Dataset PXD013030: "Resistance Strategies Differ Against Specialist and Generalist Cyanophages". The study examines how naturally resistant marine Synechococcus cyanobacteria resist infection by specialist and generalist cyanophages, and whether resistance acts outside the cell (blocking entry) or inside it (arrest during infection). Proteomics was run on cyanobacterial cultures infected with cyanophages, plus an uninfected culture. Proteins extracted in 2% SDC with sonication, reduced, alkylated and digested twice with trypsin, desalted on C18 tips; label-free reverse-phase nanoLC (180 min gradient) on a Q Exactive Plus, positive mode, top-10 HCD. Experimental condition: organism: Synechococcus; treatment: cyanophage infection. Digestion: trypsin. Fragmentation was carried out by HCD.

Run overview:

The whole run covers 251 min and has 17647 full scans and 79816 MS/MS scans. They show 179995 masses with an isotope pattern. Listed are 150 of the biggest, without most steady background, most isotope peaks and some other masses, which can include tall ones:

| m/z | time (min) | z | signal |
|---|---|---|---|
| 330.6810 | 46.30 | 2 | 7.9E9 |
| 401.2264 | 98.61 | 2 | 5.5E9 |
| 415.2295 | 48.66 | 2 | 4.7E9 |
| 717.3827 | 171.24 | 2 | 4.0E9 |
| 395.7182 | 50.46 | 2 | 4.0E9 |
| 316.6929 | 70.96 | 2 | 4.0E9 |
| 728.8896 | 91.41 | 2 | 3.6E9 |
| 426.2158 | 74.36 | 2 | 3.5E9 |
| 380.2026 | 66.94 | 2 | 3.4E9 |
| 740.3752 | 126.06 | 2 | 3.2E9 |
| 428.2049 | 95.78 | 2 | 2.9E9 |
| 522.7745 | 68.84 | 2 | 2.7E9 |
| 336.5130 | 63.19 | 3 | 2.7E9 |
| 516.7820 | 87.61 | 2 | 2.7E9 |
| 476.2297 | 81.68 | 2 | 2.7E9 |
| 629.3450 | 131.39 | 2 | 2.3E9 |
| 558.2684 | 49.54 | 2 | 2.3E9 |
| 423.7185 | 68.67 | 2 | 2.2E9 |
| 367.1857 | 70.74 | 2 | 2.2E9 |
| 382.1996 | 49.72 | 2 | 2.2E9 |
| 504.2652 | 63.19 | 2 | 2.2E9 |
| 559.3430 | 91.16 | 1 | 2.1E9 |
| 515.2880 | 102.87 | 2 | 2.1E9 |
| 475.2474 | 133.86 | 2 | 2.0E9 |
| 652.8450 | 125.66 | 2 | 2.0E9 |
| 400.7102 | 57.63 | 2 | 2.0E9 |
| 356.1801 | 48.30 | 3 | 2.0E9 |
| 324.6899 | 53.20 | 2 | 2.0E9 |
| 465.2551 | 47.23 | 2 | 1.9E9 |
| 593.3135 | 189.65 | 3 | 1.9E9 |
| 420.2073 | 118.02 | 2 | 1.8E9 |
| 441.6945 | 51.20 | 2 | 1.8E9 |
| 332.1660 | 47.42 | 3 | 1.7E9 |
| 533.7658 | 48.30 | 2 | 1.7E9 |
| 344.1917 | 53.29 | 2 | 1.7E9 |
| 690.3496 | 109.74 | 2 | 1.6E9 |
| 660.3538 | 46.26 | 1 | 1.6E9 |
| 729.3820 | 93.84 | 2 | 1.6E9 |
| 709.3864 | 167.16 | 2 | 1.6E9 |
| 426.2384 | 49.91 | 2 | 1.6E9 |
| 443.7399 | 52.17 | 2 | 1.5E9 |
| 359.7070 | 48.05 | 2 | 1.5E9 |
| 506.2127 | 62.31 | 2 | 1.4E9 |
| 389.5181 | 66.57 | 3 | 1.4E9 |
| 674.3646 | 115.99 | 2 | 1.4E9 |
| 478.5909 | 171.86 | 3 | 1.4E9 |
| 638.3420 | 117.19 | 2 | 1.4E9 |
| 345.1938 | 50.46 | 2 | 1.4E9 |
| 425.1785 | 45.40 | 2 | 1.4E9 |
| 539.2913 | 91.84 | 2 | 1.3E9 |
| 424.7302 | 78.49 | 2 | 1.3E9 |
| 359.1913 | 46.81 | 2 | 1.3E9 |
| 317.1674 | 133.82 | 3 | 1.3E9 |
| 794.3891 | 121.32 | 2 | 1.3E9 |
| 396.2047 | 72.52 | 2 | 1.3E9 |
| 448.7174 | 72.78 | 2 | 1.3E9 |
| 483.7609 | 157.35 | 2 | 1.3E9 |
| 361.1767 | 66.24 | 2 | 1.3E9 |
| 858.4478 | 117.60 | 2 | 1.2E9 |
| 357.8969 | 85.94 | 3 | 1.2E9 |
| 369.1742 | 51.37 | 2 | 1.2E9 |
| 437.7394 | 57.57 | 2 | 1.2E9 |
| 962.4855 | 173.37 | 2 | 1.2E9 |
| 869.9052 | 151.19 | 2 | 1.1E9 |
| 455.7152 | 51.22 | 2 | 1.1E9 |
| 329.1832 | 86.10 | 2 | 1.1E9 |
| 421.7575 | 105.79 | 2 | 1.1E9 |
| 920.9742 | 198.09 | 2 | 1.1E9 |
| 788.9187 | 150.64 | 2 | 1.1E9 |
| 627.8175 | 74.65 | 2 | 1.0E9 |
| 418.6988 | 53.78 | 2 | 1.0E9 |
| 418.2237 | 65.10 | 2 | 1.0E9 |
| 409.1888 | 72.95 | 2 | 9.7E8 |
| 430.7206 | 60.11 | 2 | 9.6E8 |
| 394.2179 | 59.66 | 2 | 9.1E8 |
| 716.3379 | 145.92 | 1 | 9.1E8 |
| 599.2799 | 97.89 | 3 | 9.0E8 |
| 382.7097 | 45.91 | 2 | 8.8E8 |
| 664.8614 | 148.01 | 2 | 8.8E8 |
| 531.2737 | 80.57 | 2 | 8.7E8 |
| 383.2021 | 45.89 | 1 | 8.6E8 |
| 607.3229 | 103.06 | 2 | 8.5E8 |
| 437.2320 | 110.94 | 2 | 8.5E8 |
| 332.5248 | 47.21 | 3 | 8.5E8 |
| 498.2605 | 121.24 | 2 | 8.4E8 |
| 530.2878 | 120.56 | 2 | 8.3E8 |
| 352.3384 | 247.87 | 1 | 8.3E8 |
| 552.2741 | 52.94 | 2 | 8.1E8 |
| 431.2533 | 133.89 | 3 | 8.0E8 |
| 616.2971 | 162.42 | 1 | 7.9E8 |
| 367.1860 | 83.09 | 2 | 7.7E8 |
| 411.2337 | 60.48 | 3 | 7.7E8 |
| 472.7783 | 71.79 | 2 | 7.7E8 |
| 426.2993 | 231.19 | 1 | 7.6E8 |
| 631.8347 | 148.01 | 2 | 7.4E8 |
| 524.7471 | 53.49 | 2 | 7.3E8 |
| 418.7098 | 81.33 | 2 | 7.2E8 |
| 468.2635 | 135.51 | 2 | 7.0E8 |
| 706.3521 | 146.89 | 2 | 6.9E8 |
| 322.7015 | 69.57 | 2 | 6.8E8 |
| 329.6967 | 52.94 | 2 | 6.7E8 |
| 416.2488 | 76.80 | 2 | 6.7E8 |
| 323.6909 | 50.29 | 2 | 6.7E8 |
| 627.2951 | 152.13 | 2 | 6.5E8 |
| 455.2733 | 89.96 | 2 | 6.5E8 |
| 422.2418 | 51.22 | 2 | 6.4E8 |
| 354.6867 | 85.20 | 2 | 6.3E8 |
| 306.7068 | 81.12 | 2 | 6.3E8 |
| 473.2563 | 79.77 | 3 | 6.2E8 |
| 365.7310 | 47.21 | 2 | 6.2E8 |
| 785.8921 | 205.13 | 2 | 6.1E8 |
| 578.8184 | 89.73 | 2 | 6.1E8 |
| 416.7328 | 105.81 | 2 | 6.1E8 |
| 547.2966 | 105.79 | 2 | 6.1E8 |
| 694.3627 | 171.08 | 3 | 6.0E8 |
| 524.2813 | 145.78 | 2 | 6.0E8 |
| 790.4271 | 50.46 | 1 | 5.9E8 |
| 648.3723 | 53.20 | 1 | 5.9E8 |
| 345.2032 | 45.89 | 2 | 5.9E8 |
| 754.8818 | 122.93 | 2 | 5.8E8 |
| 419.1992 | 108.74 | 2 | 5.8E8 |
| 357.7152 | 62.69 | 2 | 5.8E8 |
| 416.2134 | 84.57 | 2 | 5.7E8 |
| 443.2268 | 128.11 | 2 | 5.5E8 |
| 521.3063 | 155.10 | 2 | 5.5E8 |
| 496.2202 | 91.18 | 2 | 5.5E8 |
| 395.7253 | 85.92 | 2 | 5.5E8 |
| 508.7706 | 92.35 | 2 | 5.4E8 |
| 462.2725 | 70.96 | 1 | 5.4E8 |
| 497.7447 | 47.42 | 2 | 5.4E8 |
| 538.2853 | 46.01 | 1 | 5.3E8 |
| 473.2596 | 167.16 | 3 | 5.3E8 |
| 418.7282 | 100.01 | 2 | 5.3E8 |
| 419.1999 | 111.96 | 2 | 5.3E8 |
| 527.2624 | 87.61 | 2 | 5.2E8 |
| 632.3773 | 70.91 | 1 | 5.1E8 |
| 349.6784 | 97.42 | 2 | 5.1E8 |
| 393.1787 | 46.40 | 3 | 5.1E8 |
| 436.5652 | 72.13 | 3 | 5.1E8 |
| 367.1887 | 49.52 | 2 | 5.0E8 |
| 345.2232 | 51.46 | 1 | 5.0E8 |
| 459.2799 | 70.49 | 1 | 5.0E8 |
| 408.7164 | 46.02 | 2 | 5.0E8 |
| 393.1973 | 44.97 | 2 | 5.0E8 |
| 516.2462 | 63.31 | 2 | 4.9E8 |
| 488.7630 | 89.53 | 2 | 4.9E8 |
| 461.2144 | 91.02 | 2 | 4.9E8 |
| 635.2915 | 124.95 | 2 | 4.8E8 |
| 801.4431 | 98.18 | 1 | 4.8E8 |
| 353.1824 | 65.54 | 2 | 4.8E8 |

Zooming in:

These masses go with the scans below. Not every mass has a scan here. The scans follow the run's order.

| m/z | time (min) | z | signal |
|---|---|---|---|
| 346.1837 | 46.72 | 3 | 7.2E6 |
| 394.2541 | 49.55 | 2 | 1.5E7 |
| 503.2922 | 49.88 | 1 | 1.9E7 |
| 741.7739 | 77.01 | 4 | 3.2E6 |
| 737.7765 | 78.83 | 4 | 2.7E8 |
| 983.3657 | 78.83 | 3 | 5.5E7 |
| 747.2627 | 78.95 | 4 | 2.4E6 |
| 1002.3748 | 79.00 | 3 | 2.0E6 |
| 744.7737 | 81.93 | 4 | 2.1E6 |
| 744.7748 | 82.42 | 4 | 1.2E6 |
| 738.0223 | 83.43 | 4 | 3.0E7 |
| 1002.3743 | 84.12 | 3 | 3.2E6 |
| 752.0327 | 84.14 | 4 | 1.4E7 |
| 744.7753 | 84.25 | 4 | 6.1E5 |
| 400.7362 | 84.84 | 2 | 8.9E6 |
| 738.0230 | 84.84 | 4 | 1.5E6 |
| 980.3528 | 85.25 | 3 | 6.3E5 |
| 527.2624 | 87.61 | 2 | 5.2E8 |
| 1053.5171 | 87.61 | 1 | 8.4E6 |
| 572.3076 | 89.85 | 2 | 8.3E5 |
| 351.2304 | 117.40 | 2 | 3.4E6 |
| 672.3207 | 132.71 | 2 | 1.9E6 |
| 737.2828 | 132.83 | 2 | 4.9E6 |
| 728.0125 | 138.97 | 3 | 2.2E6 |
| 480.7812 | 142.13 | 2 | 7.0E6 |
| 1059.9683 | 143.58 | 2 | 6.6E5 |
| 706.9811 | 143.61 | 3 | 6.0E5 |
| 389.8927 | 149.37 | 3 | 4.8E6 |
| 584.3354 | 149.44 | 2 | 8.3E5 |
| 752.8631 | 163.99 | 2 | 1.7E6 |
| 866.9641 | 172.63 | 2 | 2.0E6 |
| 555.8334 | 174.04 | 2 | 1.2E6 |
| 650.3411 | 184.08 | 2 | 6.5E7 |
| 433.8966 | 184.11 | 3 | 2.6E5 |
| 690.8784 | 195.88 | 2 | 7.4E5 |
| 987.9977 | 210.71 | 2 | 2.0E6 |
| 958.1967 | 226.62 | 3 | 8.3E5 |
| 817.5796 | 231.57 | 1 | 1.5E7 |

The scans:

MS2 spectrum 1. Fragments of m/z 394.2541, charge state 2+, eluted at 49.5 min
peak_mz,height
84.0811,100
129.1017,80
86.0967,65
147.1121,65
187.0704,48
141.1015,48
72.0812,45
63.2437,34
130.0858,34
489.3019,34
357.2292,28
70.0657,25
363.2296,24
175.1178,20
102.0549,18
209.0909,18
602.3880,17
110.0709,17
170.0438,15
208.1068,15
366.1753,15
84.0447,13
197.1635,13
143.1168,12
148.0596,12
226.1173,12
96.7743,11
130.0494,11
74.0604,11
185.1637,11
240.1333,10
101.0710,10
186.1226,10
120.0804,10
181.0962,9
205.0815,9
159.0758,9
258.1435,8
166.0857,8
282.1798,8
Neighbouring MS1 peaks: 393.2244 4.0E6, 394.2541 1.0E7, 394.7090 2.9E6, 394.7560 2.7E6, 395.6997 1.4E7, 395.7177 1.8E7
Fragment matches:
- T immonium, 74.0604
- K-NH3 immonium, 84.0811
- L/I immonium, 86.0967
- y1-H2O, 129.1017
- y1-NH3, 130.0858
- y1, 147.1121
- b1, 186.1226
- b2-NH3, 282.1798
- y5, 489.3019
- y6, 602.3880
Candidate peptides:
1. (cam)-KIAGTLK	tentative, 50%
2. K(cam)IAGTLK	tentative, 40%
The fragments leave the site open.

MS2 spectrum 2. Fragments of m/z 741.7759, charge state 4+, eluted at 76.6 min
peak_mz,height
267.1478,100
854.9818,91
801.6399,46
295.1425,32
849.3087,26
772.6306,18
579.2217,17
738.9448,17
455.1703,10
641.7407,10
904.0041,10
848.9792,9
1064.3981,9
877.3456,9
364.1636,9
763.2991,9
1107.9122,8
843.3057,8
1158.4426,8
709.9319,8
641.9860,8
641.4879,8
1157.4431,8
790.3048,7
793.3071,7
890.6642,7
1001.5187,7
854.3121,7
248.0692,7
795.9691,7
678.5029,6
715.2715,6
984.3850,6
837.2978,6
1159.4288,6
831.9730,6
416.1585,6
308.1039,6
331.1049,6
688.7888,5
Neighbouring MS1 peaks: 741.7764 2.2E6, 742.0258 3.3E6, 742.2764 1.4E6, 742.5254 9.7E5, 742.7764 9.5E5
Fragment matches:
- a2, 267.1478
- b2, 295.1425
- y3, 364.1636
- b3, 455.1703
- y23+++, 837.2978
- y8, 854.3121
- y24+++, 890.6642
Candidate peptides:
1. FFC(cam)STSC(cam)STGHANNEPC(cam)H(ox)GEGSC(cam)GC(cam)K	speculative, 15%
2. FFC(cam)STSC(cam)STGH(ox)ANNEPC(cam)HGEGSC(cam)GC(cam)K	speculative, 15%
3. FFC(cam)STSC(cam)STGHANNEP(ox)C(cam)HGEGSC(cam)GC(cam)K	speculative, 10%
4. none of these	tentative, 60%
The fragments leave the site open.

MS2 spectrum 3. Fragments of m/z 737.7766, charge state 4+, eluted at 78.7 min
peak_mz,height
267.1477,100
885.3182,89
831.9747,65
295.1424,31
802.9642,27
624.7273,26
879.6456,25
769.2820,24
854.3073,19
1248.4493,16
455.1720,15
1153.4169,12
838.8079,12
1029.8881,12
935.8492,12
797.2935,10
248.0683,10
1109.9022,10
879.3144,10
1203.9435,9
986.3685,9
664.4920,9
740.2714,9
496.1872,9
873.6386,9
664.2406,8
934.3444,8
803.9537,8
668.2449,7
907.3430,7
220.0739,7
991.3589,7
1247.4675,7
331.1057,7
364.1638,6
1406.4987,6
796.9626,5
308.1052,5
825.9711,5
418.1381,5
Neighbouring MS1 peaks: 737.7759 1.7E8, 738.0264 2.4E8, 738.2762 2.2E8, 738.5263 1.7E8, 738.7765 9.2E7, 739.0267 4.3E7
Fragment matches:
- int. C(cam)S-CO, 220.0739
- int. C(cam)S, 248.0683
- a2, 267.1477
- b2, 295.1424
- int. FC(cam), 308.1052
- y3, 364.1638
- b3, 455.1720
- y9++, 496.1872
- y11++, 624.7273
- y24++++, 664.2406
- y24++++ isotope, 664.4920
- y6, 668.2449
- y20+++, 740.2714
- y21+++, 769.2820
- y7, 797.2935
- y22+++, 802.9642
- y23+++, 831.9747
- y15++, 838.8079
- y8, 854.3073
- y24+++, 885.3182
- y16++, 907.3430
- y25+++, 934.3444
- y17++, 935.8492
- y18++, 986.3685
- y9, 991.3589
- y19++, 1029.8881
- y20++, 1109.9022
- y21++, 1153.4169
- y22++, 1203.9435
- y23++, 1247.4675
- y11, 1248.4493
Candidate peptides:
1. FFC(cam)STSC(cam)STGHANNEPC(cam)HGEGSC(cam)GC(cam)K	firm, 99%

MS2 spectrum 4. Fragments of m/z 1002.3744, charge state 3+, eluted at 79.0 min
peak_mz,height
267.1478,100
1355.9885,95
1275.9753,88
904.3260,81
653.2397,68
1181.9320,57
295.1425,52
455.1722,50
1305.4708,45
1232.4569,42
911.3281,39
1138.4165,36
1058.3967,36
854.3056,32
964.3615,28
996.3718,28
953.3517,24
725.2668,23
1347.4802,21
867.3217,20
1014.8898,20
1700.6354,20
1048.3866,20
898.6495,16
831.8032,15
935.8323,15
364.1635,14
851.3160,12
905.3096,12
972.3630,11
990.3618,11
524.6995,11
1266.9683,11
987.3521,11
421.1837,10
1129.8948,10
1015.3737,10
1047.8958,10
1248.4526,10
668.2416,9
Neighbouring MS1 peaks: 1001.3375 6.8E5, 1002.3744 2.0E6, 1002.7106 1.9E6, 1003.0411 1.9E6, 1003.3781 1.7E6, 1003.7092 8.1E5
Fragment matches: none made
Candidate peptides: none found

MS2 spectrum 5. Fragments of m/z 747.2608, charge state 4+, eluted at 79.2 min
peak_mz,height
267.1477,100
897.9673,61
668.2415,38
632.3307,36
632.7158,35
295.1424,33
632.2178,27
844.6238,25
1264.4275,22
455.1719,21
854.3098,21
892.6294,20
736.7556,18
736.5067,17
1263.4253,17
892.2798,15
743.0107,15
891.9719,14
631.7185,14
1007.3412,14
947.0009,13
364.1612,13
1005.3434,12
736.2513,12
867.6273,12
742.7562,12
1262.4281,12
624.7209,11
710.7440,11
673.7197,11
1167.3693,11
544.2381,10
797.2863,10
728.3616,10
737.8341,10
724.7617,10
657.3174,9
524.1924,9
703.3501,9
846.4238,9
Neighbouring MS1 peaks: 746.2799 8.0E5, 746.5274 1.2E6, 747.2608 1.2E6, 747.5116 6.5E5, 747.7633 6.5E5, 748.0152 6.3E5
Fragment matches:
- a2, 267.1477
- b2, 295.1424
- y3, 364.1612
- b3, 455.1719
- y4, 524.1924
- y11++, 624.7209
- y6, 668.2415
- precursor-H2O++++, 742.7562
- precursor-NH3++++, 743.0107
- y7, 797.2863
- y23+++, 844.6238
- y8, 854.3098
- y24+++, 897.9673
- y18++, 1005.3434
Candidate peptides:
1. FFC(cam)STSC(cam)STGHANNEPC(cam)HGEGSC(cam)GC(cam)K, carrying a calcium ion in place of two protons (+37.947 Da) at an undetermined site	tentative, 40%
2. none of these	tentative, 60%

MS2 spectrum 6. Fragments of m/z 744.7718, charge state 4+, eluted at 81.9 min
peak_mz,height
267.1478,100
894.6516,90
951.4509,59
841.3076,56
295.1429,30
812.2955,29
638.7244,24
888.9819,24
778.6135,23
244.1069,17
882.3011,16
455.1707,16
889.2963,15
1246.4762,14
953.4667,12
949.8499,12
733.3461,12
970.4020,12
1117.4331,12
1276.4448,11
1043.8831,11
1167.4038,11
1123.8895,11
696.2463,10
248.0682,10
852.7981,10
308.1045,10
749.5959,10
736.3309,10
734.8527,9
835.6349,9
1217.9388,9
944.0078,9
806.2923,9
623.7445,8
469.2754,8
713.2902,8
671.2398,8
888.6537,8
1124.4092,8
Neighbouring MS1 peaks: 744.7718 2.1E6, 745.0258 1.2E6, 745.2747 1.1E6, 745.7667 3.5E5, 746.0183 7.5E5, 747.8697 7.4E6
Fragment matches:
- int. C(cam)S, 248.0682
- a2, 267.1478
- b2, 295.1429
- int. FC(cam), 308.1045
- b3, 455.1707
- y11++, 638.7244
- y24++++, 671.2398
- y6, 696.2463
- y20+++, 749.5959
- y21+++, 778.6135
- y22+++, 812.2955
- y23+++, 841.3076
- y15++, 852.7981
- y8, 882.3011
- y24+++, 894.6516
- y17++, 949.8499
- y19++, 1043.8831
- y20++, 1123.8895
- y21++, 1167.4038
- y22++, 1217.9388
- y11, 1276.4448
Candidate peptides:
1. FFC(cam)STSC(cam)STGHANNEPC(cam)HGEGS(fo)C(cam)GC(cam)K	speculative, 35%
2. none of these	fair, 65%

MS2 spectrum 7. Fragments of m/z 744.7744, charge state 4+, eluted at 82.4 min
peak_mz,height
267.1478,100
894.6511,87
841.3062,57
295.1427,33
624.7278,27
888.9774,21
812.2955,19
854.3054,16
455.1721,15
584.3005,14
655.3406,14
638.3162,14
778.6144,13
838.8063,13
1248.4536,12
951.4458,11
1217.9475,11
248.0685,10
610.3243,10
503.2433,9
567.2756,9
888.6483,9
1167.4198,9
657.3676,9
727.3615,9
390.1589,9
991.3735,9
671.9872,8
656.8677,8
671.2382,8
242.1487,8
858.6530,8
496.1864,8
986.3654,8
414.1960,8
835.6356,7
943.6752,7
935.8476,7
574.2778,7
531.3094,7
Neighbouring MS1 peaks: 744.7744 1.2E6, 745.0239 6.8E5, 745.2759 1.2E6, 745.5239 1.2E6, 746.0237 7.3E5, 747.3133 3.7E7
Fragment matches:
- int. C(cam)S, 248.0685
- a2, 267.1478
- b2, 295.1427
- b3, 455.1721
- y9++, 496.1864
- y11++, 624.7278
- y24++++, 671.2382
- y21+++, 778.6144
- y22+++, 812.2955
- y15++, 838.8063
- y23+++, 841.3062
- y8, 854.3054
- y24+++, 894.6511
- y17++, 935.8476
- y25+++, 943.6752
- y18++, 986.3654
- y9, 991.3735
- y21++, 1167.4198
- y22++, 1217.9475
- y11, 1248.4536
Candidate peptides:
1. FFC(cam)STS(fo)C(cam)STGHANNEPC(cam)HGEGSC(cam)GC(cam)K	speculative, 15%
2. FFC(cam)STSC(cam)S(fo)TGHANNEPC(cam)HGEGSC(cam)GC(cam)K	speculative, 15%
3. none of these	fair, 70%
The fragments leave the site open.

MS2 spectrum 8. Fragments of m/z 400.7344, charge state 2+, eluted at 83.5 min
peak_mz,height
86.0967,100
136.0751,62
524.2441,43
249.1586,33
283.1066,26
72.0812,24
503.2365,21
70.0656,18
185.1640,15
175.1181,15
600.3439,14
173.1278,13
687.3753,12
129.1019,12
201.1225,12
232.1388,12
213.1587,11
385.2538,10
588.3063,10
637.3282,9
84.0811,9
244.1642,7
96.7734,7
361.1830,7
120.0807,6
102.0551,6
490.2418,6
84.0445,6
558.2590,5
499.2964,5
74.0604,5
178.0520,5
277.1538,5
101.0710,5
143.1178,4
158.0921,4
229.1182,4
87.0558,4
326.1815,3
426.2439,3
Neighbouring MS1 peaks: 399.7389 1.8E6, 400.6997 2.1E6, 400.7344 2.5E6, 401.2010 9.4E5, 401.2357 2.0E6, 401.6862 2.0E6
Fragment matches:
- P immonium, 70.0656
- T immonium, 74.0604
- L/I immonium, 86.0967
- N immonium, 87.0558
- y1-NH3, 158.0921
- a2, 173.1278
- y1, 175.1181
- b2, 201.1225
- y3, 385.2538
- y4, 499.2964
- y5, 600.3439
- y6, 687.3753
Candidate peptides:
1. LSTNPLR	firm, 99%

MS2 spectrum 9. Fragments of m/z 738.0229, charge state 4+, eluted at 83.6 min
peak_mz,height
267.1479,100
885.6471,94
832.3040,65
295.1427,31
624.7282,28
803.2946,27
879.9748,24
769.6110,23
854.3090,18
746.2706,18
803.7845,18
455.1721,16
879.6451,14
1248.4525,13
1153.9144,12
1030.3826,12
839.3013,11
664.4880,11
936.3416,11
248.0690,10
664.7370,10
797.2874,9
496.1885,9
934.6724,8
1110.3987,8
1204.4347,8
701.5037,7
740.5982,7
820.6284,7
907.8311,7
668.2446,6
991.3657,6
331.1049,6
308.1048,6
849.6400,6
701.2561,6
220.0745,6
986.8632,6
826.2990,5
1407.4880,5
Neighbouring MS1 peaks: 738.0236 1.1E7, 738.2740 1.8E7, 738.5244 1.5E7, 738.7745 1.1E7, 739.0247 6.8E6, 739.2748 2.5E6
Compared with scan 3, this peptide measures about 0.99 Da heavier. Shared peaks include that scan's b3, y6, y7, y8, y9, y9++, y11 and y11++. Shifted by that mass, divided by the ion's charge: scan 3's y15++ to 839.3013, y16++ to 907.8311, y17++ to 936.3416, y18++ to 986.8632, y19++ to 1030.3826.
Fragment matches:
- int. C(cam)S-CO, 220.0745
- int. C(cam)S, 248.0690
- a2, 267.1479
- b2, 295.1427
- int. FC(cam), 308.1048
- b3, 455.1721
- y9++, 496.1885
- y11++, 624.7282
- y24++++, 664.4880
- y24++++ isotope, 664.7370
- y6, 668.2446
- y25++++, 701.2561
- y25++++ isotope, 701.5037
- y20+++, 740.5982
- y13++, 746.2706
- y21+++, 769.6110
- y7, 797.2874
- y22+++, 803.2946
- y14++, 803.7845
- y23+++, 832.3040
- y15++, 839.3013
- y8, 854.3090
- y24+++, 885.6471
- y16++, 907.8311
- y25+++, 934.6724
- y17++, 936.3416
- y18++, 986.8632
- y9, 991.3657
- y19++, 1030.3826
- y20++, 1110.3987
- y21++, 1153.9144
- y22++, 1204.4347
- y11, 1248.4525
Candidate peptides:
1. FFC(cam)STSC(cam)STGHAN(deam)NEPC(cam)HGEGSC(cam)GC(cam)K	good, 90%
2. FFC(cam)STSC(cam)STGHANN(deam)EPC(cam)HGEGSC(cam)GC(cam)K	speculative, 5%
The fragments leave the site open.

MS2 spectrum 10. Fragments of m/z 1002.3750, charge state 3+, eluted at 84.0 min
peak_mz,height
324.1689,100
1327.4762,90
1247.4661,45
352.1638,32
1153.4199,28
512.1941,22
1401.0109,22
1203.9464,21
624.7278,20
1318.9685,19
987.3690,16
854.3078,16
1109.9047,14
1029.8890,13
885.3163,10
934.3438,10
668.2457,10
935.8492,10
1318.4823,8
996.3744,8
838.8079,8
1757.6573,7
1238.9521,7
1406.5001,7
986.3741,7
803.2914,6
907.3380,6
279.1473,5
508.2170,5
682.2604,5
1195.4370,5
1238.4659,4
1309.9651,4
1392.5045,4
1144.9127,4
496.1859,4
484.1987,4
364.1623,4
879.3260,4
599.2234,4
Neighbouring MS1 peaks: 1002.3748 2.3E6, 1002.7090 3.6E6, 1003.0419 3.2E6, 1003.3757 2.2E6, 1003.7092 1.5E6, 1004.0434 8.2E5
Compared with scan 3, the neutral mass is about 57.03 Da heavier. Recurring here: that scan's y18++, y19++, y20++, y21++, y22++, y23++, y24+++ and y25+++. Moved by the same mass: that scan's b2 to 352.1638, b3 to 512.1941.
Fragment matches:
- a2, 324.1689
- b2, 352.1638
- y3, 364.1623
- a3, 484.1987
- y9++, 496.1859
- b3, 512.1941
- b4, 599.2234
- y11++, 624.7278
- y6, 668.2457
- b5-H2O, 682.2604
- y14++, 803.2914
- y15++, 838.8079
- y8, 854.3078
- b15++, 879.3260
- y24+++, 885.3163
- y16++, 907.3380
- y25+++, 934.3438
- y17++, 935.8492
- y18++, 986.3741
- precursor-H2O+++, 996.3744
- y19++, 1029.8890
- y20++, 1109.9047
- y21-NH3++, 1144.9127
- y21++, 1153.4199
- y22-NH3++, 1195.4370
- y22++, 1203.9464
- y23-NH3++, 1238.9521
- y23++, 1247.4661
- y24-NH3++, 1318.9685
- y24++, 1327.4762
- y25-NH3++, 1392.5045
- y25++, 1401.0109
- b15, 1757.6573
Candidate peptides:
1. (cam)-FFC(cam)STSC(cam)STGHANNEPC(cam)HGEGSC(cam)GC(cam)K	good, 85%
2. none of these	speculative, 15%

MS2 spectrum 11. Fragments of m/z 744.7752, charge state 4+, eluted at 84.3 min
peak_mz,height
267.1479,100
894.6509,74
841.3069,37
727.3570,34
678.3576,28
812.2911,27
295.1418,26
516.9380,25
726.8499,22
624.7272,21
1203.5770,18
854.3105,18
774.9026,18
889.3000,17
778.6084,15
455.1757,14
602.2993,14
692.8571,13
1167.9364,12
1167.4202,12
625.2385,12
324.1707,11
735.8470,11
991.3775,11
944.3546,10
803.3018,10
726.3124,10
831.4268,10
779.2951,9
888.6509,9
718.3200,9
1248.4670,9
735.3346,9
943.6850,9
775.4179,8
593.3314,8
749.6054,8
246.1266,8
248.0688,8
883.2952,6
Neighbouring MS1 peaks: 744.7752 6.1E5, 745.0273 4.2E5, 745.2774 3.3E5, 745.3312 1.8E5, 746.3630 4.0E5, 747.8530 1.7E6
Fragment matches:
- int. C(cam)S, 248.0688
- a2, 267.1479
- b2, 295.1418
- b3, 455.1757
- y11++, 624.7272
- b5-H2O, 625.2385
- y21+++, 778.6084
- y7-H2O, 779.2951
- y14++, 803.3018
- y22+++, 812.2911
- y23+++, 841.3069
- y8, 854.3105
- y24+++, 894.6509
- y25+++, 943.6850
- y9, 991.3775
- y21++, 1167.4202
- y11, 1248.4670
Candidate peptides:
1. FFC(cam)STS(fo)C(cam)STGHANNEPC(cam)HGEGSC(cam)GC(cam)K	speculative, 15%
2. FFC(cam)STSC(cam)S(fo)TGHANNEPC(cam)HGEGSC(cam)GC(cam)K	speculative, 15%
3. FFC(cam)STSC(cam)ST(fo)GHANNEPC(cam)HGEGSC(cam)GC(cam)K	speculative, 5%
4. none of these	fair, 65%
The fragments leave the site open.

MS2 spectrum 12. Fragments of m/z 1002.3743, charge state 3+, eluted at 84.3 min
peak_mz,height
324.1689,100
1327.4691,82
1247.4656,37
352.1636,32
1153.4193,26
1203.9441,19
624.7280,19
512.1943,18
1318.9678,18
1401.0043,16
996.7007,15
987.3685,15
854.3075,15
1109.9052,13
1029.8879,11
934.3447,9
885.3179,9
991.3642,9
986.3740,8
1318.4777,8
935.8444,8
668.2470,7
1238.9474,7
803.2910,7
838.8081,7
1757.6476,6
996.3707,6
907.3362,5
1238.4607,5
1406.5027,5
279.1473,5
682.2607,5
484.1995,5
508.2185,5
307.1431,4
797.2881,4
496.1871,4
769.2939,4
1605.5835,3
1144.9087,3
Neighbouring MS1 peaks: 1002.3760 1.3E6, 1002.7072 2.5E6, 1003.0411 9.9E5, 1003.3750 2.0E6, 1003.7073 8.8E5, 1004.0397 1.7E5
The same precursor as scan 10 and at about the same time. The peaks in common include scan 10's y20++, y21++, y22++, y23++, y24++, y24+++, y25++ and y25+++.
Fragment matches:
- y2, 307.1431
- a2, 324.1689
- b2, 352.1636
- a3, 484.1995
- y9++, 496.1871
- b3, 512.1943
- y11++, 624.7280
- y6, 668.2470
- b5-H2O, 682.2607
- b6-H2O, 769.2939
- y7, 797.2881
- y14++, 803.2910
- y15++, 838.8081
- y8, 854.3075
- y24+++, 885.3179
- y16++, 907.3362
- y25+++, 934.3447
- y17++, 935.8444
- y18++, 986.3740
- y9, 991.3642
- precursor-H2O+++, 996.3707
- precursor-NH3+++, 996.7007
- y19++, 1029.8879
- y20++, 1109.9052
- y21-NH3++, 1144.9087
- y21++, 1153.4193
- y22++, 1203.9441
- y23-H2O++, 1238.4607
- y23-NH3++, 1238.9474
- y23++, 1247.4656
- y24-H2O++, 1318.4777
- y24-NH3++, 1318.9678
- y24++, 1327.4691
- y25++, 1401.0043
- y14, 1605.5835
- b15, 1757.6476
Candidate peptides:
1. (cam)-FFC(cam)STSC(cam)STGHANNEPC(cam)HGEGSC(cam)GC(cam)K	good, 85%
2. none of these	speculative, 15%

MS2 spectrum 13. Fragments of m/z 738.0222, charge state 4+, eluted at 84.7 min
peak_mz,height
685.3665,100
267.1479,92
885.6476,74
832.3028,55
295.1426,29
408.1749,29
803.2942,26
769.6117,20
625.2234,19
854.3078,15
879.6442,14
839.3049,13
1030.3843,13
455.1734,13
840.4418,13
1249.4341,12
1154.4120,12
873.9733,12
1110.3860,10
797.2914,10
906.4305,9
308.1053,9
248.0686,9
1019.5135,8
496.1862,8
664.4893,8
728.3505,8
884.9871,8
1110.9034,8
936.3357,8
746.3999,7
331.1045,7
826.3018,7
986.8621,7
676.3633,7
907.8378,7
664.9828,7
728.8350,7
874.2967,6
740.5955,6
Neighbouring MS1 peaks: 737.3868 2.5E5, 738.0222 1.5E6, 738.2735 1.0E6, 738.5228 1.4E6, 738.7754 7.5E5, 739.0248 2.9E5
Fragment matches: none made
Candidate peptides: no confident match

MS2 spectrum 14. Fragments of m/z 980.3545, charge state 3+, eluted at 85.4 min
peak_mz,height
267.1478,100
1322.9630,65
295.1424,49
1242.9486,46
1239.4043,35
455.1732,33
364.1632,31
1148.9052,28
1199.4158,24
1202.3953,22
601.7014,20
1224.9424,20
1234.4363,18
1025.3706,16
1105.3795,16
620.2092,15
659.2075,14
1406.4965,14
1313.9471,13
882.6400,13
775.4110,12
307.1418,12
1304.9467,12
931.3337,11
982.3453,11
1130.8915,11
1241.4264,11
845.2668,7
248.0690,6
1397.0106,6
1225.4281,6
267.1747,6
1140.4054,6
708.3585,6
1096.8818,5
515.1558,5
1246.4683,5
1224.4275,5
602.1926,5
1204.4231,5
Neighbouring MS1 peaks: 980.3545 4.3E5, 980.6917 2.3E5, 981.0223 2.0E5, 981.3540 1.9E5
Against scan 3, the neutral mass is about 9.04 Da lighter. Recurring here: scan 3's b2, b3 and y3. Shifted by that mass, divided by the ion's charge: that scan's y6 to 659.2075, y8 to 845.2668, y9 to 982.3453, y11 to 1239.4043, y11++ to 620.2092.
Fragment matches:
- int. C(cam)S, 248.0690
- a2, 267.1478
- b2, 295.1424
- y2, 307.1418
- y3, 364.1632
- b3, 455.1732
- y4, 515.1558
- y5, 602.1926
- y11++, 620.2092
- y6, 659.2075
- y8, 845.2668
- y17++, 931.3337
- y9, 982.3453
- y19++, 1025.3706
- y20-NH3++, 1096.8818
- y20++, 1105.3795
- y21-NH3++, 1140.4054
- y21++, 1148.9052
- y22++, 1199.4158
- b22-NH3++, 1204.4231
- y23-NH3++, 1234.4363
- y11, 1239.4043
- y23++, 1242.9486
- y24-H2O++, 1313.9471
- y24++, 1322.9630
Candidate peptides:
1. FFC(cam)STSC(cam)STGHANNEPC(cam)HGEGSC(triox)GC(cam)K	good, 90%

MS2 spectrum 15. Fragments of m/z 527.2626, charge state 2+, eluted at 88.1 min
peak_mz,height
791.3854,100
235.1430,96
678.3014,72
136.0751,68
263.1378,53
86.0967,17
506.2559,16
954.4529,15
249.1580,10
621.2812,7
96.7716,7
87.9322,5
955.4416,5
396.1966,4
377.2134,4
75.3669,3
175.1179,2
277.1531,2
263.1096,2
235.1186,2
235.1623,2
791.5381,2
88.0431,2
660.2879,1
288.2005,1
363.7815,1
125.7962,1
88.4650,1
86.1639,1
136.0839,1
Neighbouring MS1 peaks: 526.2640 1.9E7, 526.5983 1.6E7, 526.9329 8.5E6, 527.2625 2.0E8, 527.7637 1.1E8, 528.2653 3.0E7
Fragment matches:
- L/I immonium, 86.0967
- Y immonium, 136.0751
- y1, 175.1179
- a2, 235.1430
- int. YL-CO, 249.1580
- b2, 263.1378
- int. YL, 277.1531
- y3, 377.2134
- y7++, 396.1966
- y4, 506.2559
- y5, 621.2812
- y6-H2O, 660.2879
- y6, 678.3014
- y7, 791.3854
- y8, 954.4529
Candidate peptides:
1. VYLGDETTR	firm, 99%

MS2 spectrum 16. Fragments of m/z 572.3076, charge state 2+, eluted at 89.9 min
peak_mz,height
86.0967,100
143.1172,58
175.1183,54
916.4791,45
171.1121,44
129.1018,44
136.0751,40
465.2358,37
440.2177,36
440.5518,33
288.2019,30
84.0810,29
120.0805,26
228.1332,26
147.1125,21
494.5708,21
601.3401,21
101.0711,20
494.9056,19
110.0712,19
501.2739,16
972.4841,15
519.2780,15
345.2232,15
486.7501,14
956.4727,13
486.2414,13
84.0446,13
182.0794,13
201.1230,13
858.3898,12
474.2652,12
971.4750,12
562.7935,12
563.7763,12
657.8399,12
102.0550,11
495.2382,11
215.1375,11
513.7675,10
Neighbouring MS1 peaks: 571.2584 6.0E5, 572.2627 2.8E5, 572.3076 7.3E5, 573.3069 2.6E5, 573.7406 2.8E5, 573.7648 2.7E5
Fragment matches:
- E-H2O immonium, 84.0446
- L/I immonium, 86.0967
- Q immonium, 101.0711
- E immonium, 102.0550
- y1, 175.1183
- b2, 228.1332
- y9-H2O++, 513.7675
- y8, 916.4791
Candidate peptides:
1. VQNEVNLATR	tentative, 40%
2. none of these	tentative, 60%

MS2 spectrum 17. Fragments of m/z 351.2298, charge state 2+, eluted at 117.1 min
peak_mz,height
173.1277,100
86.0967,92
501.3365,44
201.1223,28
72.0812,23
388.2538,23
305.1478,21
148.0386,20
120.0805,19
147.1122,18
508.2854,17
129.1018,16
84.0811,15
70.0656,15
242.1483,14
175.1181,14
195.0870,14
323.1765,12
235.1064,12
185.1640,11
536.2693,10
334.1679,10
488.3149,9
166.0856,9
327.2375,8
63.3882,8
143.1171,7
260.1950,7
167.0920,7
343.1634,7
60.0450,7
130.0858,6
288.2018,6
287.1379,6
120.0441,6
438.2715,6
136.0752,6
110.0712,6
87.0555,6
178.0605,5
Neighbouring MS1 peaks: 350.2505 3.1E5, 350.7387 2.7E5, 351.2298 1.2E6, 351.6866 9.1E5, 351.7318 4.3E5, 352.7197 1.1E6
Fragment matches:
- a1, 60.0450
- K-NH3 immonium, 84.0811
- L/I immonium, 86.0967
- y1-H2O, 129.1018
- y1-NH3, 130.0858
- y1, 147.1122
- a2, 173.1277
- b2, 201.1223
- int. ALG, 242.1483
- y4, 388.2538
- y5, 501.3365
Candidate peptides:
1. SLLALGK	tentative, 45%
2. none of these	tentative, 55%

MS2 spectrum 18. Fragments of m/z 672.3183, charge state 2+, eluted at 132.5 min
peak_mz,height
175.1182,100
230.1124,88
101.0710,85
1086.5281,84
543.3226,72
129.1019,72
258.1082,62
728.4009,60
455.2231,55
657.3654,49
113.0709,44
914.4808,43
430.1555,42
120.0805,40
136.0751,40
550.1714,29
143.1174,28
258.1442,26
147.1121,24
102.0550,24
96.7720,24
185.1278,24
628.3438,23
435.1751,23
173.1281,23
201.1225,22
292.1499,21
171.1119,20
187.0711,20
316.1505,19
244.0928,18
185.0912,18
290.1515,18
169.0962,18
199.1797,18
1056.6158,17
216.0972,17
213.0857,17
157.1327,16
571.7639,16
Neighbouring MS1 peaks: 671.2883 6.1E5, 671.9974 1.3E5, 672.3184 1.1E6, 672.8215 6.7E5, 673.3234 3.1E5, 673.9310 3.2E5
Fragment matches:
- a1, 101.0710
- E immonium, 102.0550
- int. PA, 169.0962
- int. SI-CO, 173.1281
- y1, 175.1182
- int. EG, 187.0711
- int. SI, 201.1225
- a2, 230.1124
- b2, 258.1082
- b4, 430.1555
- y5, 543.3226
- y6, 657.3654
- y7, 728.4009
- y8, 914.4808
- y10, 1086.5281
Candidate peptides:
1. (cam)-AEGDWANPASIR	tentative, 60%
2. AE(cam)GDWANPASIR	speculative, 15%
3. none of these	speculative, 25%
The fragments leave the site open.

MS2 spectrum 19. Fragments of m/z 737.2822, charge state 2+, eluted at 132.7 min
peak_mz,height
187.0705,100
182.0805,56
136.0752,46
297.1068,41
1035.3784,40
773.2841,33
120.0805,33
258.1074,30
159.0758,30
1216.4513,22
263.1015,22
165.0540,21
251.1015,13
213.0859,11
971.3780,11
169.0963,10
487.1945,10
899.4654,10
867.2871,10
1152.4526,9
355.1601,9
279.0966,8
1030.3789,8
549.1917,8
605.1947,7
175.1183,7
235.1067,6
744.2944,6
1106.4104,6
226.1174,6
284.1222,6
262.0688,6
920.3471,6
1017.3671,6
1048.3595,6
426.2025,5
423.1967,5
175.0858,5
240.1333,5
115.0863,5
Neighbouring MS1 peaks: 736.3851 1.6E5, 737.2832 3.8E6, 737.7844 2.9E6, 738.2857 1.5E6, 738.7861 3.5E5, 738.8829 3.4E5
Fragment matches:
- F immonium, 120.0805
- Y immonium, 136.0752
- a2, 159.0758
- int. AP, 169.0963
- y1, 182.0805
- b2, 187.0705
- int. PAG, 226.1174
- int. DF-CO, 235.1067
- int. AAP, 240.1333
- b3, 258.1074
- int. DF, 263.1015
- y2-H2O, 279.0966
- y2, 297.1068
- b4, 355.1601
- int. PAGGGM(ox), 487.1945
- b9, 744.2944
- b13, 1030.3789
- y11, 1048.3595
- y13-CH4SO, 1152.4526
- y13, 1216.4513
Candidate peptides:
1. DAAPAGGGM(ox)GGGDFDY	firm, 99%

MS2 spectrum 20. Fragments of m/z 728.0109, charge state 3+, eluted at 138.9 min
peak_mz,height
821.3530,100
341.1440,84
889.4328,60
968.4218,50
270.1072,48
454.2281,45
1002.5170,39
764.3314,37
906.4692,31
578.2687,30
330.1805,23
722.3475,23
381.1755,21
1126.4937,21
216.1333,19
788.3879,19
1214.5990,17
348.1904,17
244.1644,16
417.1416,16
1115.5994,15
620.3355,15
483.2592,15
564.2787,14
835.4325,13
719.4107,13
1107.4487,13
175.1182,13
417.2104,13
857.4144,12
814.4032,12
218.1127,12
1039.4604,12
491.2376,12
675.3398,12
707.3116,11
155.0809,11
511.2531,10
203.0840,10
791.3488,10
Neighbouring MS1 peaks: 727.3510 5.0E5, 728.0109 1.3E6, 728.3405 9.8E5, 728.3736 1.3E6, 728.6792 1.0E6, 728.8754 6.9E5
Fragment matches:
- y1, 175.1182
- b2, 216.1333
- b5-H2O, 483.2592
- y4, 491.2376
- y5, 578.2687
- y6, 707.3116
- y7, 764.3314
- b8, 814.4032
- y8, 821.3530
- y9, 968.4218
- y10, 1039.4604
- y11, 1126.4937
- b12, 1214.5990
Candidate peptides:
1. SKPSTQANLESAFGGESMANR	firm, 99%

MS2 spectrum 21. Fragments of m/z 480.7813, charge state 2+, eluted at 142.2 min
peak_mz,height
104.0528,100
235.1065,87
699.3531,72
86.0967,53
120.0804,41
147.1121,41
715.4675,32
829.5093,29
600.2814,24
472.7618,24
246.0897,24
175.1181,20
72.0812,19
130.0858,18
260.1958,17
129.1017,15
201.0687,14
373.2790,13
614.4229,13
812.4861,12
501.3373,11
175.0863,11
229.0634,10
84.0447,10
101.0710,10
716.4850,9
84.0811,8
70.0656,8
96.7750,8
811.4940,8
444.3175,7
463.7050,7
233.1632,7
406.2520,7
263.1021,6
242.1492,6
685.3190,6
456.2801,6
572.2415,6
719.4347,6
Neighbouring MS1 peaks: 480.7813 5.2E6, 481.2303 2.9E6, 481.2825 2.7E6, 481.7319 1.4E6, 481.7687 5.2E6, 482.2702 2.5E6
Fragment matches:
- Q-NH3 immonium, 84.0447
- K-NH3 immonium, 84.0811
- L/I immonium, 86.0967
- Q immonium, 101.0710
- M immonium, 104.0528
- y1-H2O, 129.1017
- y1-NH3, 130.0858
- y1, 147.1121
- b2-NH3, 229.0634
- int. LQ, 242.1492
- b2, 246.0897
- y2, 260.1958
- y3, 373.2790
- y7-H2O++, 406.2520
- int. TLQL, 456.2801
- y4, 501.3373
- y5, 614.4229
- y6, 715.4675
- y7-H2O, 811.4940
- y7-NH3, 812.4861
- y7, 829.5093
Candidate peptides:
1. MNTLQLIK	firm, 99%

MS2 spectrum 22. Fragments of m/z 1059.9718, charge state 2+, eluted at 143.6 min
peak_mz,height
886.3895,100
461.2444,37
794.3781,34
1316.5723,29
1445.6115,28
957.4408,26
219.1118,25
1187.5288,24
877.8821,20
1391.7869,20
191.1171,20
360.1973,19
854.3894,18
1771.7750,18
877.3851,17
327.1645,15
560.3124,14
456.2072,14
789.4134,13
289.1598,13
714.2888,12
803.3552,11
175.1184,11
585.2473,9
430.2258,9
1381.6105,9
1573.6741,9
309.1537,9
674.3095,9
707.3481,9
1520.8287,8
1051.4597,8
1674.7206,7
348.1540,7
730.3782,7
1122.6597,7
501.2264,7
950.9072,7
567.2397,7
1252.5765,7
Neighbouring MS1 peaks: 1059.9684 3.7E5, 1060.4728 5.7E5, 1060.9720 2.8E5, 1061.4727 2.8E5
Fragment matches:
- y1, 175.1184
- a2, 191.1171
- b2, 219.1118
- y2, 289.1598
- int. PTQ-H2O, 309.1537
- int. PTQ, 327.1645
- b3, 348.1540
- y3, 360.1973
- int. EPTQ, 456.2072
- y4, 461.2444
- y5, 560.3124
- int. PTQEE, 585.2473
- b6, 674.3095
- y6, 707.3481
- int. PTQEEE, 714.2888
- y7-CH4SO, 730.3782
- y7, 794.3781
- b7, 803.3552
- y15-CH4SO++, 854.3894
- y15-H2O++, 877.3851
- y15-NH3++, 877.8821
- y15++, 886.3895
- y16++, 950.9072
- y8, 957.4408
- y10, 1187.5288
- y11-CH4SO, 1252.5765
- y11, 1316.5723
- y12-CH4SO, 1381.6105
- y12, 1445.6115
- y13, 1573.6741
- y14, 1674.7206
- y15, 1771.7750
Candidate peptides:
1. AFEPTQEEETYSM(ox)VTANR	firm, 99%

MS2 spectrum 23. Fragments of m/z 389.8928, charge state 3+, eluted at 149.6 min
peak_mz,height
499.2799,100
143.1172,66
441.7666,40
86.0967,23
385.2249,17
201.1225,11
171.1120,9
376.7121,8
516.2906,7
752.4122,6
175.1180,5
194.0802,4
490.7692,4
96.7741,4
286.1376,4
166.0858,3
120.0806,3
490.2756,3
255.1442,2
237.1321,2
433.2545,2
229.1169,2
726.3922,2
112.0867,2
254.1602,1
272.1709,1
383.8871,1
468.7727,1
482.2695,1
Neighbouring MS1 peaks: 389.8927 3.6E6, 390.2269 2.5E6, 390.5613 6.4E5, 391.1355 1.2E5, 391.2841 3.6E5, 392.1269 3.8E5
Fragment matches:
- L/I immonium, 86.0967
- R-NH3 immonium, 112.0867
- F immonium, 120.0806
- a2, 143.1172
- b2, 171.1120
- y1, 175.1180
- int. ID-CO, 201.1225
- int. ID, 229.1169
- y2-H2O, 254.1602
- y2-NH3, 255.1442
- y2, 272.1709
- b3, 286.1376
- y6-NH3++, 376.7121
- precursor-H2O+++, 383.8871
- y6++, 385.2249
- y7-NH3++, 433.2545
- y7++, 441.7666
- int. DLPR, 482.2695
- y8-H2O++, 490.2756
- y8-NH3++, 490.7692
- y8++, 499.2799
- y4, 516.2906
- y6-NH3, 752.4122
Candidate peptides:
1. GIDLPRPFPR	firm, 99%

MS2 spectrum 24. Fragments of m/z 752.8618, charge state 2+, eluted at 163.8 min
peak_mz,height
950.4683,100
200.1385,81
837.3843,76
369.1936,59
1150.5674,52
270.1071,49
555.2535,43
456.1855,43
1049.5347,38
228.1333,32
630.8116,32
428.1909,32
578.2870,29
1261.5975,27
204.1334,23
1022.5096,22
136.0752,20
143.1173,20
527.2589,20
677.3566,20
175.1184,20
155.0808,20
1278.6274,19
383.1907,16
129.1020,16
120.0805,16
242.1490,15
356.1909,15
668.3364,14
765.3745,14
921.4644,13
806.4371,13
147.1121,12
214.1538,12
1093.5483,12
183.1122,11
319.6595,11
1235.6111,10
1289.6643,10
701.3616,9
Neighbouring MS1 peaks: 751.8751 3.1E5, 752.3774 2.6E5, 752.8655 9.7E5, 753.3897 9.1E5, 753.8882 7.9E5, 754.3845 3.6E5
Fragment matches:
- b2, 155.0808
- y1, 175.1184
- b3, 270.1071
- a4, 428.1909
- b4, 456.1855
- a5, 527.2589
- b5, 555.2535
- y6, 578.2870
- b6, 668.3364
- y7, 677.3566
- y8, 837.3843
- y9, 950.4683
- y10, 1049.5347
- y11, 1235.6111
Candidate peptides:
1. PGDWVIC(cam)VSSSAAR	firm, 99%

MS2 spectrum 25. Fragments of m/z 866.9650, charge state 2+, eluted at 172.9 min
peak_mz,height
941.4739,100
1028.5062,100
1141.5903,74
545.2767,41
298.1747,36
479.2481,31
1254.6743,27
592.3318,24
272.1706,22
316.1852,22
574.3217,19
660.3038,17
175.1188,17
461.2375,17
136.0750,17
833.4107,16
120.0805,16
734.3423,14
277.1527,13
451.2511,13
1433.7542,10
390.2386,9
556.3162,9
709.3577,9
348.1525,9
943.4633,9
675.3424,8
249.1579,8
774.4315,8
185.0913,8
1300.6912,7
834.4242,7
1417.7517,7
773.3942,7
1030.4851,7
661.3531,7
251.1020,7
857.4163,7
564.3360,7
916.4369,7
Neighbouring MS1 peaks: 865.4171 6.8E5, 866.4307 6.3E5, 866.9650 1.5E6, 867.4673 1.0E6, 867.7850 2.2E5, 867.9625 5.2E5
Fragment matches:
- Y immonium, 136.0750
- y1, 175.1188
- b2-H2O, 185.0913
- int. LY-CO, 249.1579
- int. LY, 277.1527
- b3-H2O, 298.1747
- b3, 316.1852
- int. LYI, 390.2386
- a4, 451.2511
- b4-H2O, 461.2375
- b4, 479.2481
- y5, 545.2767
- a5, 564.3360
- b5-H2O, 574.3217
- b5, 592.3318
- y6, 660.3038
- y7, 773.3942
- b7-H2O, 774.4315
- y9, 941.4739
- y10, 1028.5062
- y11, 1141.5903
- y12, 1254.6743
Candidate peptides:
1. TTLYIISPALN(deam)GGQQR	firm, 99%

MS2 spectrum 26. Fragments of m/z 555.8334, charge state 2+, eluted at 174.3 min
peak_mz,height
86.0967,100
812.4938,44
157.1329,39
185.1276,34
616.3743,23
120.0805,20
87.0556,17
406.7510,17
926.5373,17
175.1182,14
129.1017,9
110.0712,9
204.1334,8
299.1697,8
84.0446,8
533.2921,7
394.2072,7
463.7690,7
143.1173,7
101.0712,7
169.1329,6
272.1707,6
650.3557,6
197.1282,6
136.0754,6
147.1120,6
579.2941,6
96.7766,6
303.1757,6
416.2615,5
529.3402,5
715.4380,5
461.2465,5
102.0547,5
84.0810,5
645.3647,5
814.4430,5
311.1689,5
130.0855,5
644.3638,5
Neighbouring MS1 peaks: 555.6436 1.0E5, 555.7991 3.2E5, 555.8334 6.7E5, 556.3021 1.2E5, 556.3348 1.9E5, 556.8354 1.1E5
Fragment matches:
- Q-NH3 immonium, 84.0446
- L/I immonium, 86.0967
- N immonium, 87.0556
- Q immonium, 101.0712
- a2, 157.1329
- int. PV-CO, 169.1329
- y1, 175.1182
- b2, 185.1276
- int. PV, 197.1282
- b3, 299.1697
- y2, 303.1757
- int. NPV, 311.1689
- y7++, 406.7510
- y3, 416.2615
- y8++, 463.7690
- y4, 529.3402
- y5, 616.3743
- y6, 715.4380
- y7, 812.4938
- y8, 926.5373
Candidate peptides:
1. ALNPVSLLQR	firm, 99%

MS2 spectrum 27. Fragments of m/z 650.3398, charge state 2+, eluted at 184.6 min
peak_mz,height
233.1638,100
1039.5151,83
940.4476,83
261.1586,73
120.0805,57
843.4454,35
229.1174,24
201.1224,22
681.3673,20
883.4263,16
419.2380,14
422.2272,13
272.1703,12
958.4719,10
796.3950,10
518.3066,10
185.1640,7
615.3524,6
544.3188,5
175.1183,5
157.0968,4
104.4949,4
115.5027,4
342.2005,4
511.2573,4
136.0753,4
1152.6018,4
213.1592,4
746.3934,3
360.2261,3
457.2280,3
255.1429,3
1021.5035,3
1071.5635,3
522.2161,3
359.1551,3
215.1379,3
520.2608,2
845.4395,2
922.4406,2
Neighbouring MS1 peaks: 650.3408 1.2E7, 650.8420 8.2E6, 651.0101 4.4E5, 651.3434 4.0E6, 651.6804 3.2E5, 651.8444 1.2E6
Fragment matches:
- y1, 175.1183
- a2, 201.1224
- b2, 229.1174
- b3, 342.2005
- y8++, 422.2272
- b4, 457.2280
- y5, 544.3188
- y6, 615.3524
- y7, 746.3934
- y8, 843.4454
- y9, 958.4719
- y10, 1071.5635
Candidate peptides:
1. DLLDPMAGALQR	firm, 99%

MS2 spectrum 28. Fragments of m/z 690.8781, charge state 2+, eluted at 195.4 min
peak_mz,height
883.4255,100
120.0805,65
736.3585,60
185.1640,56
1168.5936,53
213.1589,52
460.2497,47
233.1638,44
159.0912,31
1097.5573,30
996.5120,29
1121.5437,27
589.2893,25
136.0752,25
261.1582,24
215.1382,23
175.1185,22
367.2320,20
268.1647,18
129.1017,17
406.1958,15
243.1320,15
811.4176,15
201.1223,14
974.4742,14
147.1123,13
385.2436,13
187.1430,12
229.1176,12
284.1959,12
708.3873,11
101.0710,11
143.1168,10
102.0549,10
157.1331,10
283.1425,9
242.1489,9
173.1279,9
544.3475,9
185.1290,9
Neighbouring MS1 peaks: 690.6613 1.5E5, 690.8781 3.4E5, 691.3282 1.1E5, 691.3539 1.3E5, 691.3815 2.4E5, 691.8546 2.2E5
Fragment matches:
- E immonium, 102.0549
- F immonium, 120.0805
- y1, 175.1185
- a2, 185.1640
- int. TL-CO, 187.1430
- b2, 213.1589
- int. TL, 215.1382
- int. LF-CO, 233.1638
- int. LF, 261.1582
- b3, 284.1959
- b4-H2O, 367.2320
- b4, 385.2436
- y4, 460.2497
- y5, 589.2893
- y6, 736.3585
- y7, 883.4255
- y8, 996.5120
- y9, 1097.5573
- y10, 1168.5936
Candidate peptides:
1. LVATLFFEPSTR	firm, 99%

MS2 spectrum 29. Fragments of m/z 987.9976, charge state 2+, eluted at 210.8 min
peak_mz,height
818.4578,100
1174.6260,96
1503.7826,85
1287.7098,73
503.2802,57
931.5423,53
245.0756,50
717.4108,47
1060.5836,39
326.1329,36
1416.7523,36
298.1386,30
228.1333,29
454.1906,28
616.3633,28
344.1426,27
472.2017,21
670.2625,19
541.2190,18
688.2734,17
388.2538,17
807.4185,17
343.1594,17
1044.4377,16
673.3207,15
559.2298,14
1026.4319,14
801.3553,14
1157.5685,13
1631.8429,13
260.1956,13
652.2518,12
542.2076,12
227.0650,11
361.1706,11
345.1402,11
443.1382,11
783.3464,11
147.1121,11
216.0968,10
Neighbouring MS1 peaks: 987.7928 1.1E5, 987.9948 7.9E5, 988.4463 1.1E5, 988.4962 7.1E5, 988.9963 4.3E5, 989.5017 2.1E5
Fragment matches:
- y1, 147.1121
- int. QS, 216.0968
- b2-H2O, 227.0650
- int. VQ, 228.1333
- b2, 245.0756
- y2, 260.1956
- b3-H2O, 326.1329
- int. DVQ, 343.1594
- b3, 344.1426
- int. QSE, 345.1402
- y3, 388.2538
- b4-H2O, 454.1906
- b4, 472.2017
- y4, 503.2802
- b5-H2O, 541.2190
- b5-NH3, 542.2076
- b5, 559.2298
- y5, 616.3633
- b6-H2O, 670.2625
- b6, 688.2734
- y6, 717.4108
- b7-H2O, 783.3464
- b7, 801.3553
- y14-H2O++, 807.4185
- y7, 818.4578
- y8, 931.5423
- b9-H2O, 1026.4319
- b9, 1044.4377
- y9, 1060.5836
- y10, 1174.6260
- y11, 1287.7098
- y12, 1416.7523
- y13, 1503.7826
- y14, 1631.8429
Candidate peptides:
1. EDVQSELNEITTLDQLK	firm, 99%

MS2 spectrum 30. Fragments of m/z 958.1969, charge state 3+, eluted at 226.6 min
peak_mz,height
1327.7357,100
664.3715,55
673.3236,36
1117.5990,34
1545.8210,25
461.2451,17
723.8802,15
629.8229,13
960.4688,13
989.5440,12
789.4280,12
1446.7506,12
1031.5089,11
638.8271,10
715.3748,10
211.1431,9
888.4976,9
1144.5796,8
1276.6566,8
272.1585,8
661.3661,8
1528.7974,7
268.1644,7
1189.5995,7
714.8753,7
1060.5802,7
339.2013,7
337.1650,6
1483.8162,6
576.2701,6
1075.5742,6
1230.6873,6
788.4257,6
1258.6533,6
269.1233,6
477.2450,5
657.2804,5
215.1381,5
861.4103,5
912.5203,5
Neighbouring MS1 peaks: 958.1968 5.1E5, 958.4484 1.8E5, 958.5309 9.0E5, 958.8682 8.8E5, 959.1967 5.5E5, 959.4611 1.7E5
Fragment matches:
- int. PI, 211.1431
- int. PIG, 268.1644
- int. ATV, 272.1585
- int. PIGA, 339.2013
- y4, 477.2450
- b11-H2O++, 629.8229
- b11++, 638.8271
- y6, 661.3661
- y13++, 664.3715
- b13-H2O++, 714.8753
- b13-NH3++, 715.3748
- b13++, 723.8802
- y7, 789.4280
- y8, 888.4976
- b8, 912.5203
- y9, 989.5440
- y10, 1060.5802
- b9, 1075.5742
- y11, 1117.5990
- b10, 1189.5995
- y12, 1230.6873
- b11-H2O, 1258.6533
- b11, 1276.6566
- y13, 1327.7357
- b13, 1446.7506
- y15, 1483.8162
- b14-NH3, 1528.7974
- b14, 1545.8210
Candidate peptides:
1. (cam)-VLNGLKETYNSLGVPIGATVQAIQAMK	speculative, 25%
2. VLNGLK(cam)ETYNSLGVPIGATVQAIQAMK	speculative, 10%
3. none of these	fair, 65%
The fragments leave the site open.

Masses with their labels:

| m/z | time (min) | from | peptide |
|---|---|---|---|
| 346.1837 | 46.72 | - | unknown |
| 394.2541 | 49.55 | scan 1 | (cam)-KIAGTLK (site uncertain) |
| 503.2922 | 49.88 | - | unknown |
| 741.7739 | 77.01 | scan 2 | FFC(cam)STSC(cam)STGHANNEPC(cam)H(ox)GEGSC(cam)GC(cam)K (only a guess) |
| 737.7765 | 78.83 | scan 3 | FFC(cam)STSC(cam)STGHANNEPC(cam)HGEGSC(cam)GC(cam)K |
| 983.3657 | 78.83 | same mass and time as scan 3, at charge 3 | FFC(cam)STSC(cam)STGHANNEPC(cam)HGEGSC(cam)GC(cam)K |
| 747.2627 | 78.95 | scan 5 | FFC(cam)STSC(cam)STGHANNEPC(cam)HGEGSC(cam)GC(cam)K plus a calcium ion in place of two protons (+37.947 Da), site not determined (only a guess) |
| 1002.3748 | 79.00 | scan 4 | unknown |
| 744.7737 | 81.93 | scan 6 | FFC(cam)STSC(cam)STGHANNEPC(cam)HGEGS(fo)C(cam)GC(cam)K (only a guess) |
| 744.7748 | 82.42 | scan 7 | FFC(cam)STS(fo)C(cam)STGHANNEPC(cam)HGEGSC(cam)GC(cam)K (only a guess) |
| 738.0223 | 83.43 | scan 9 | FFC(cam)STSC(cam)STGHAN(deam)NEPC(cam)HGEGSC(cam)GC(cam)K (site uncertain) |
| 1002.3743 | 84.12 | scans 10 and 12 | (cam)-FFC(cam)STSC(cam)STGHANNEPC(cam)HGEGSC(cam)GC(cam)K |
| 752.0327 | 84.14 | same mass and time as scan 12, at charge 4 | (cam)-FFC(cam)STSC(cam)STGHANNEPC(cam)HGEGSC(cam)GC(cam)K |
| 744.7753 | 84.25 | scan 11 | FFC(cam)STS(fo)C(cam)STGHANNEPC(cam)HGEGSC(cam)GC(cam)K (only a guess) |
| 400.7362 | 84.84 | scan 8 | LSTNPLR |
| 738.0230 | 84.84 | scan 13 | unknown |
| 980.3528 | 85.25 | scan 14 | FFC(cam)STSC(cam)STGHANNEPC(cam)HGEGSC(triox)GC(cam)K |
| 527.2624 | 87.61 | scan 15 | VYLGDETTR |
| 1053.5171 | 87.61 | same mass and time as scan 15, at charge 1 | VYLGDETTR |
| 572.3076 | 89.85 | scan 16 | VQNEVNLATR (only a guess) |
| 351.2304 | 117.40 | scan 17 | SLLALGK (only a guess) |
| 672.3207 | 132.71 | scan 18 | (cam)-AEGDWANPASIR (uncertain) |
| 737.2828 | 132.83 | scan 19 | DAAPAGGGM(ox)GGGDFDY |
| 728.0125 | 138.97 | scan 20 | SKPSTQANLESAFGGESMANR |
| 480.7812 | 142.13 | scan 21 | MNTLQLIK |
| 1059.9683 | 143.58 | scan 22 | AFEPTQEEETYSM(ox)VTANR |
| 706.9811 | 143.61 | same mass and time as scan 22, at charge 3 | AFEPTQEEETYSM(ox)VTANR |
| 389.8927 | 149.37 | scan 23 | GIDLPRPFPR |
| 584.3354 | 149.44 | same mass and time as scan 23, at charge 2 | GIDLPRPFPR |
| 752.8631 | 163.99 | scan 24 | PGDWVIC(cam)VSSSAAR |
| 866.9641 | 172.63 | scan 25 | TTLYIISPALN(deam)GGQQR |
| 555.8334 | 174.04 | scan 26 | ALNPVSLLQR |
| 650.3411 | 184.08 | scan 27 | DLLDPMAGALQR |
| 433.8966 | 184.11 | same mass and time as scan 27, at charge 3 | DLLDPMAGALQR |
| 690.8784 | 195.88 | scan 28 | LVATLFFEPSTR |
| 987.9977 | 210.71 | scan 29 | EDVQSELNEITTLDQLK |
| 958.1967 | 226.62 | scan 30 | (cam)-VLNGLKETYNSLGVPIGATVQAIQAMK (only a guess) |
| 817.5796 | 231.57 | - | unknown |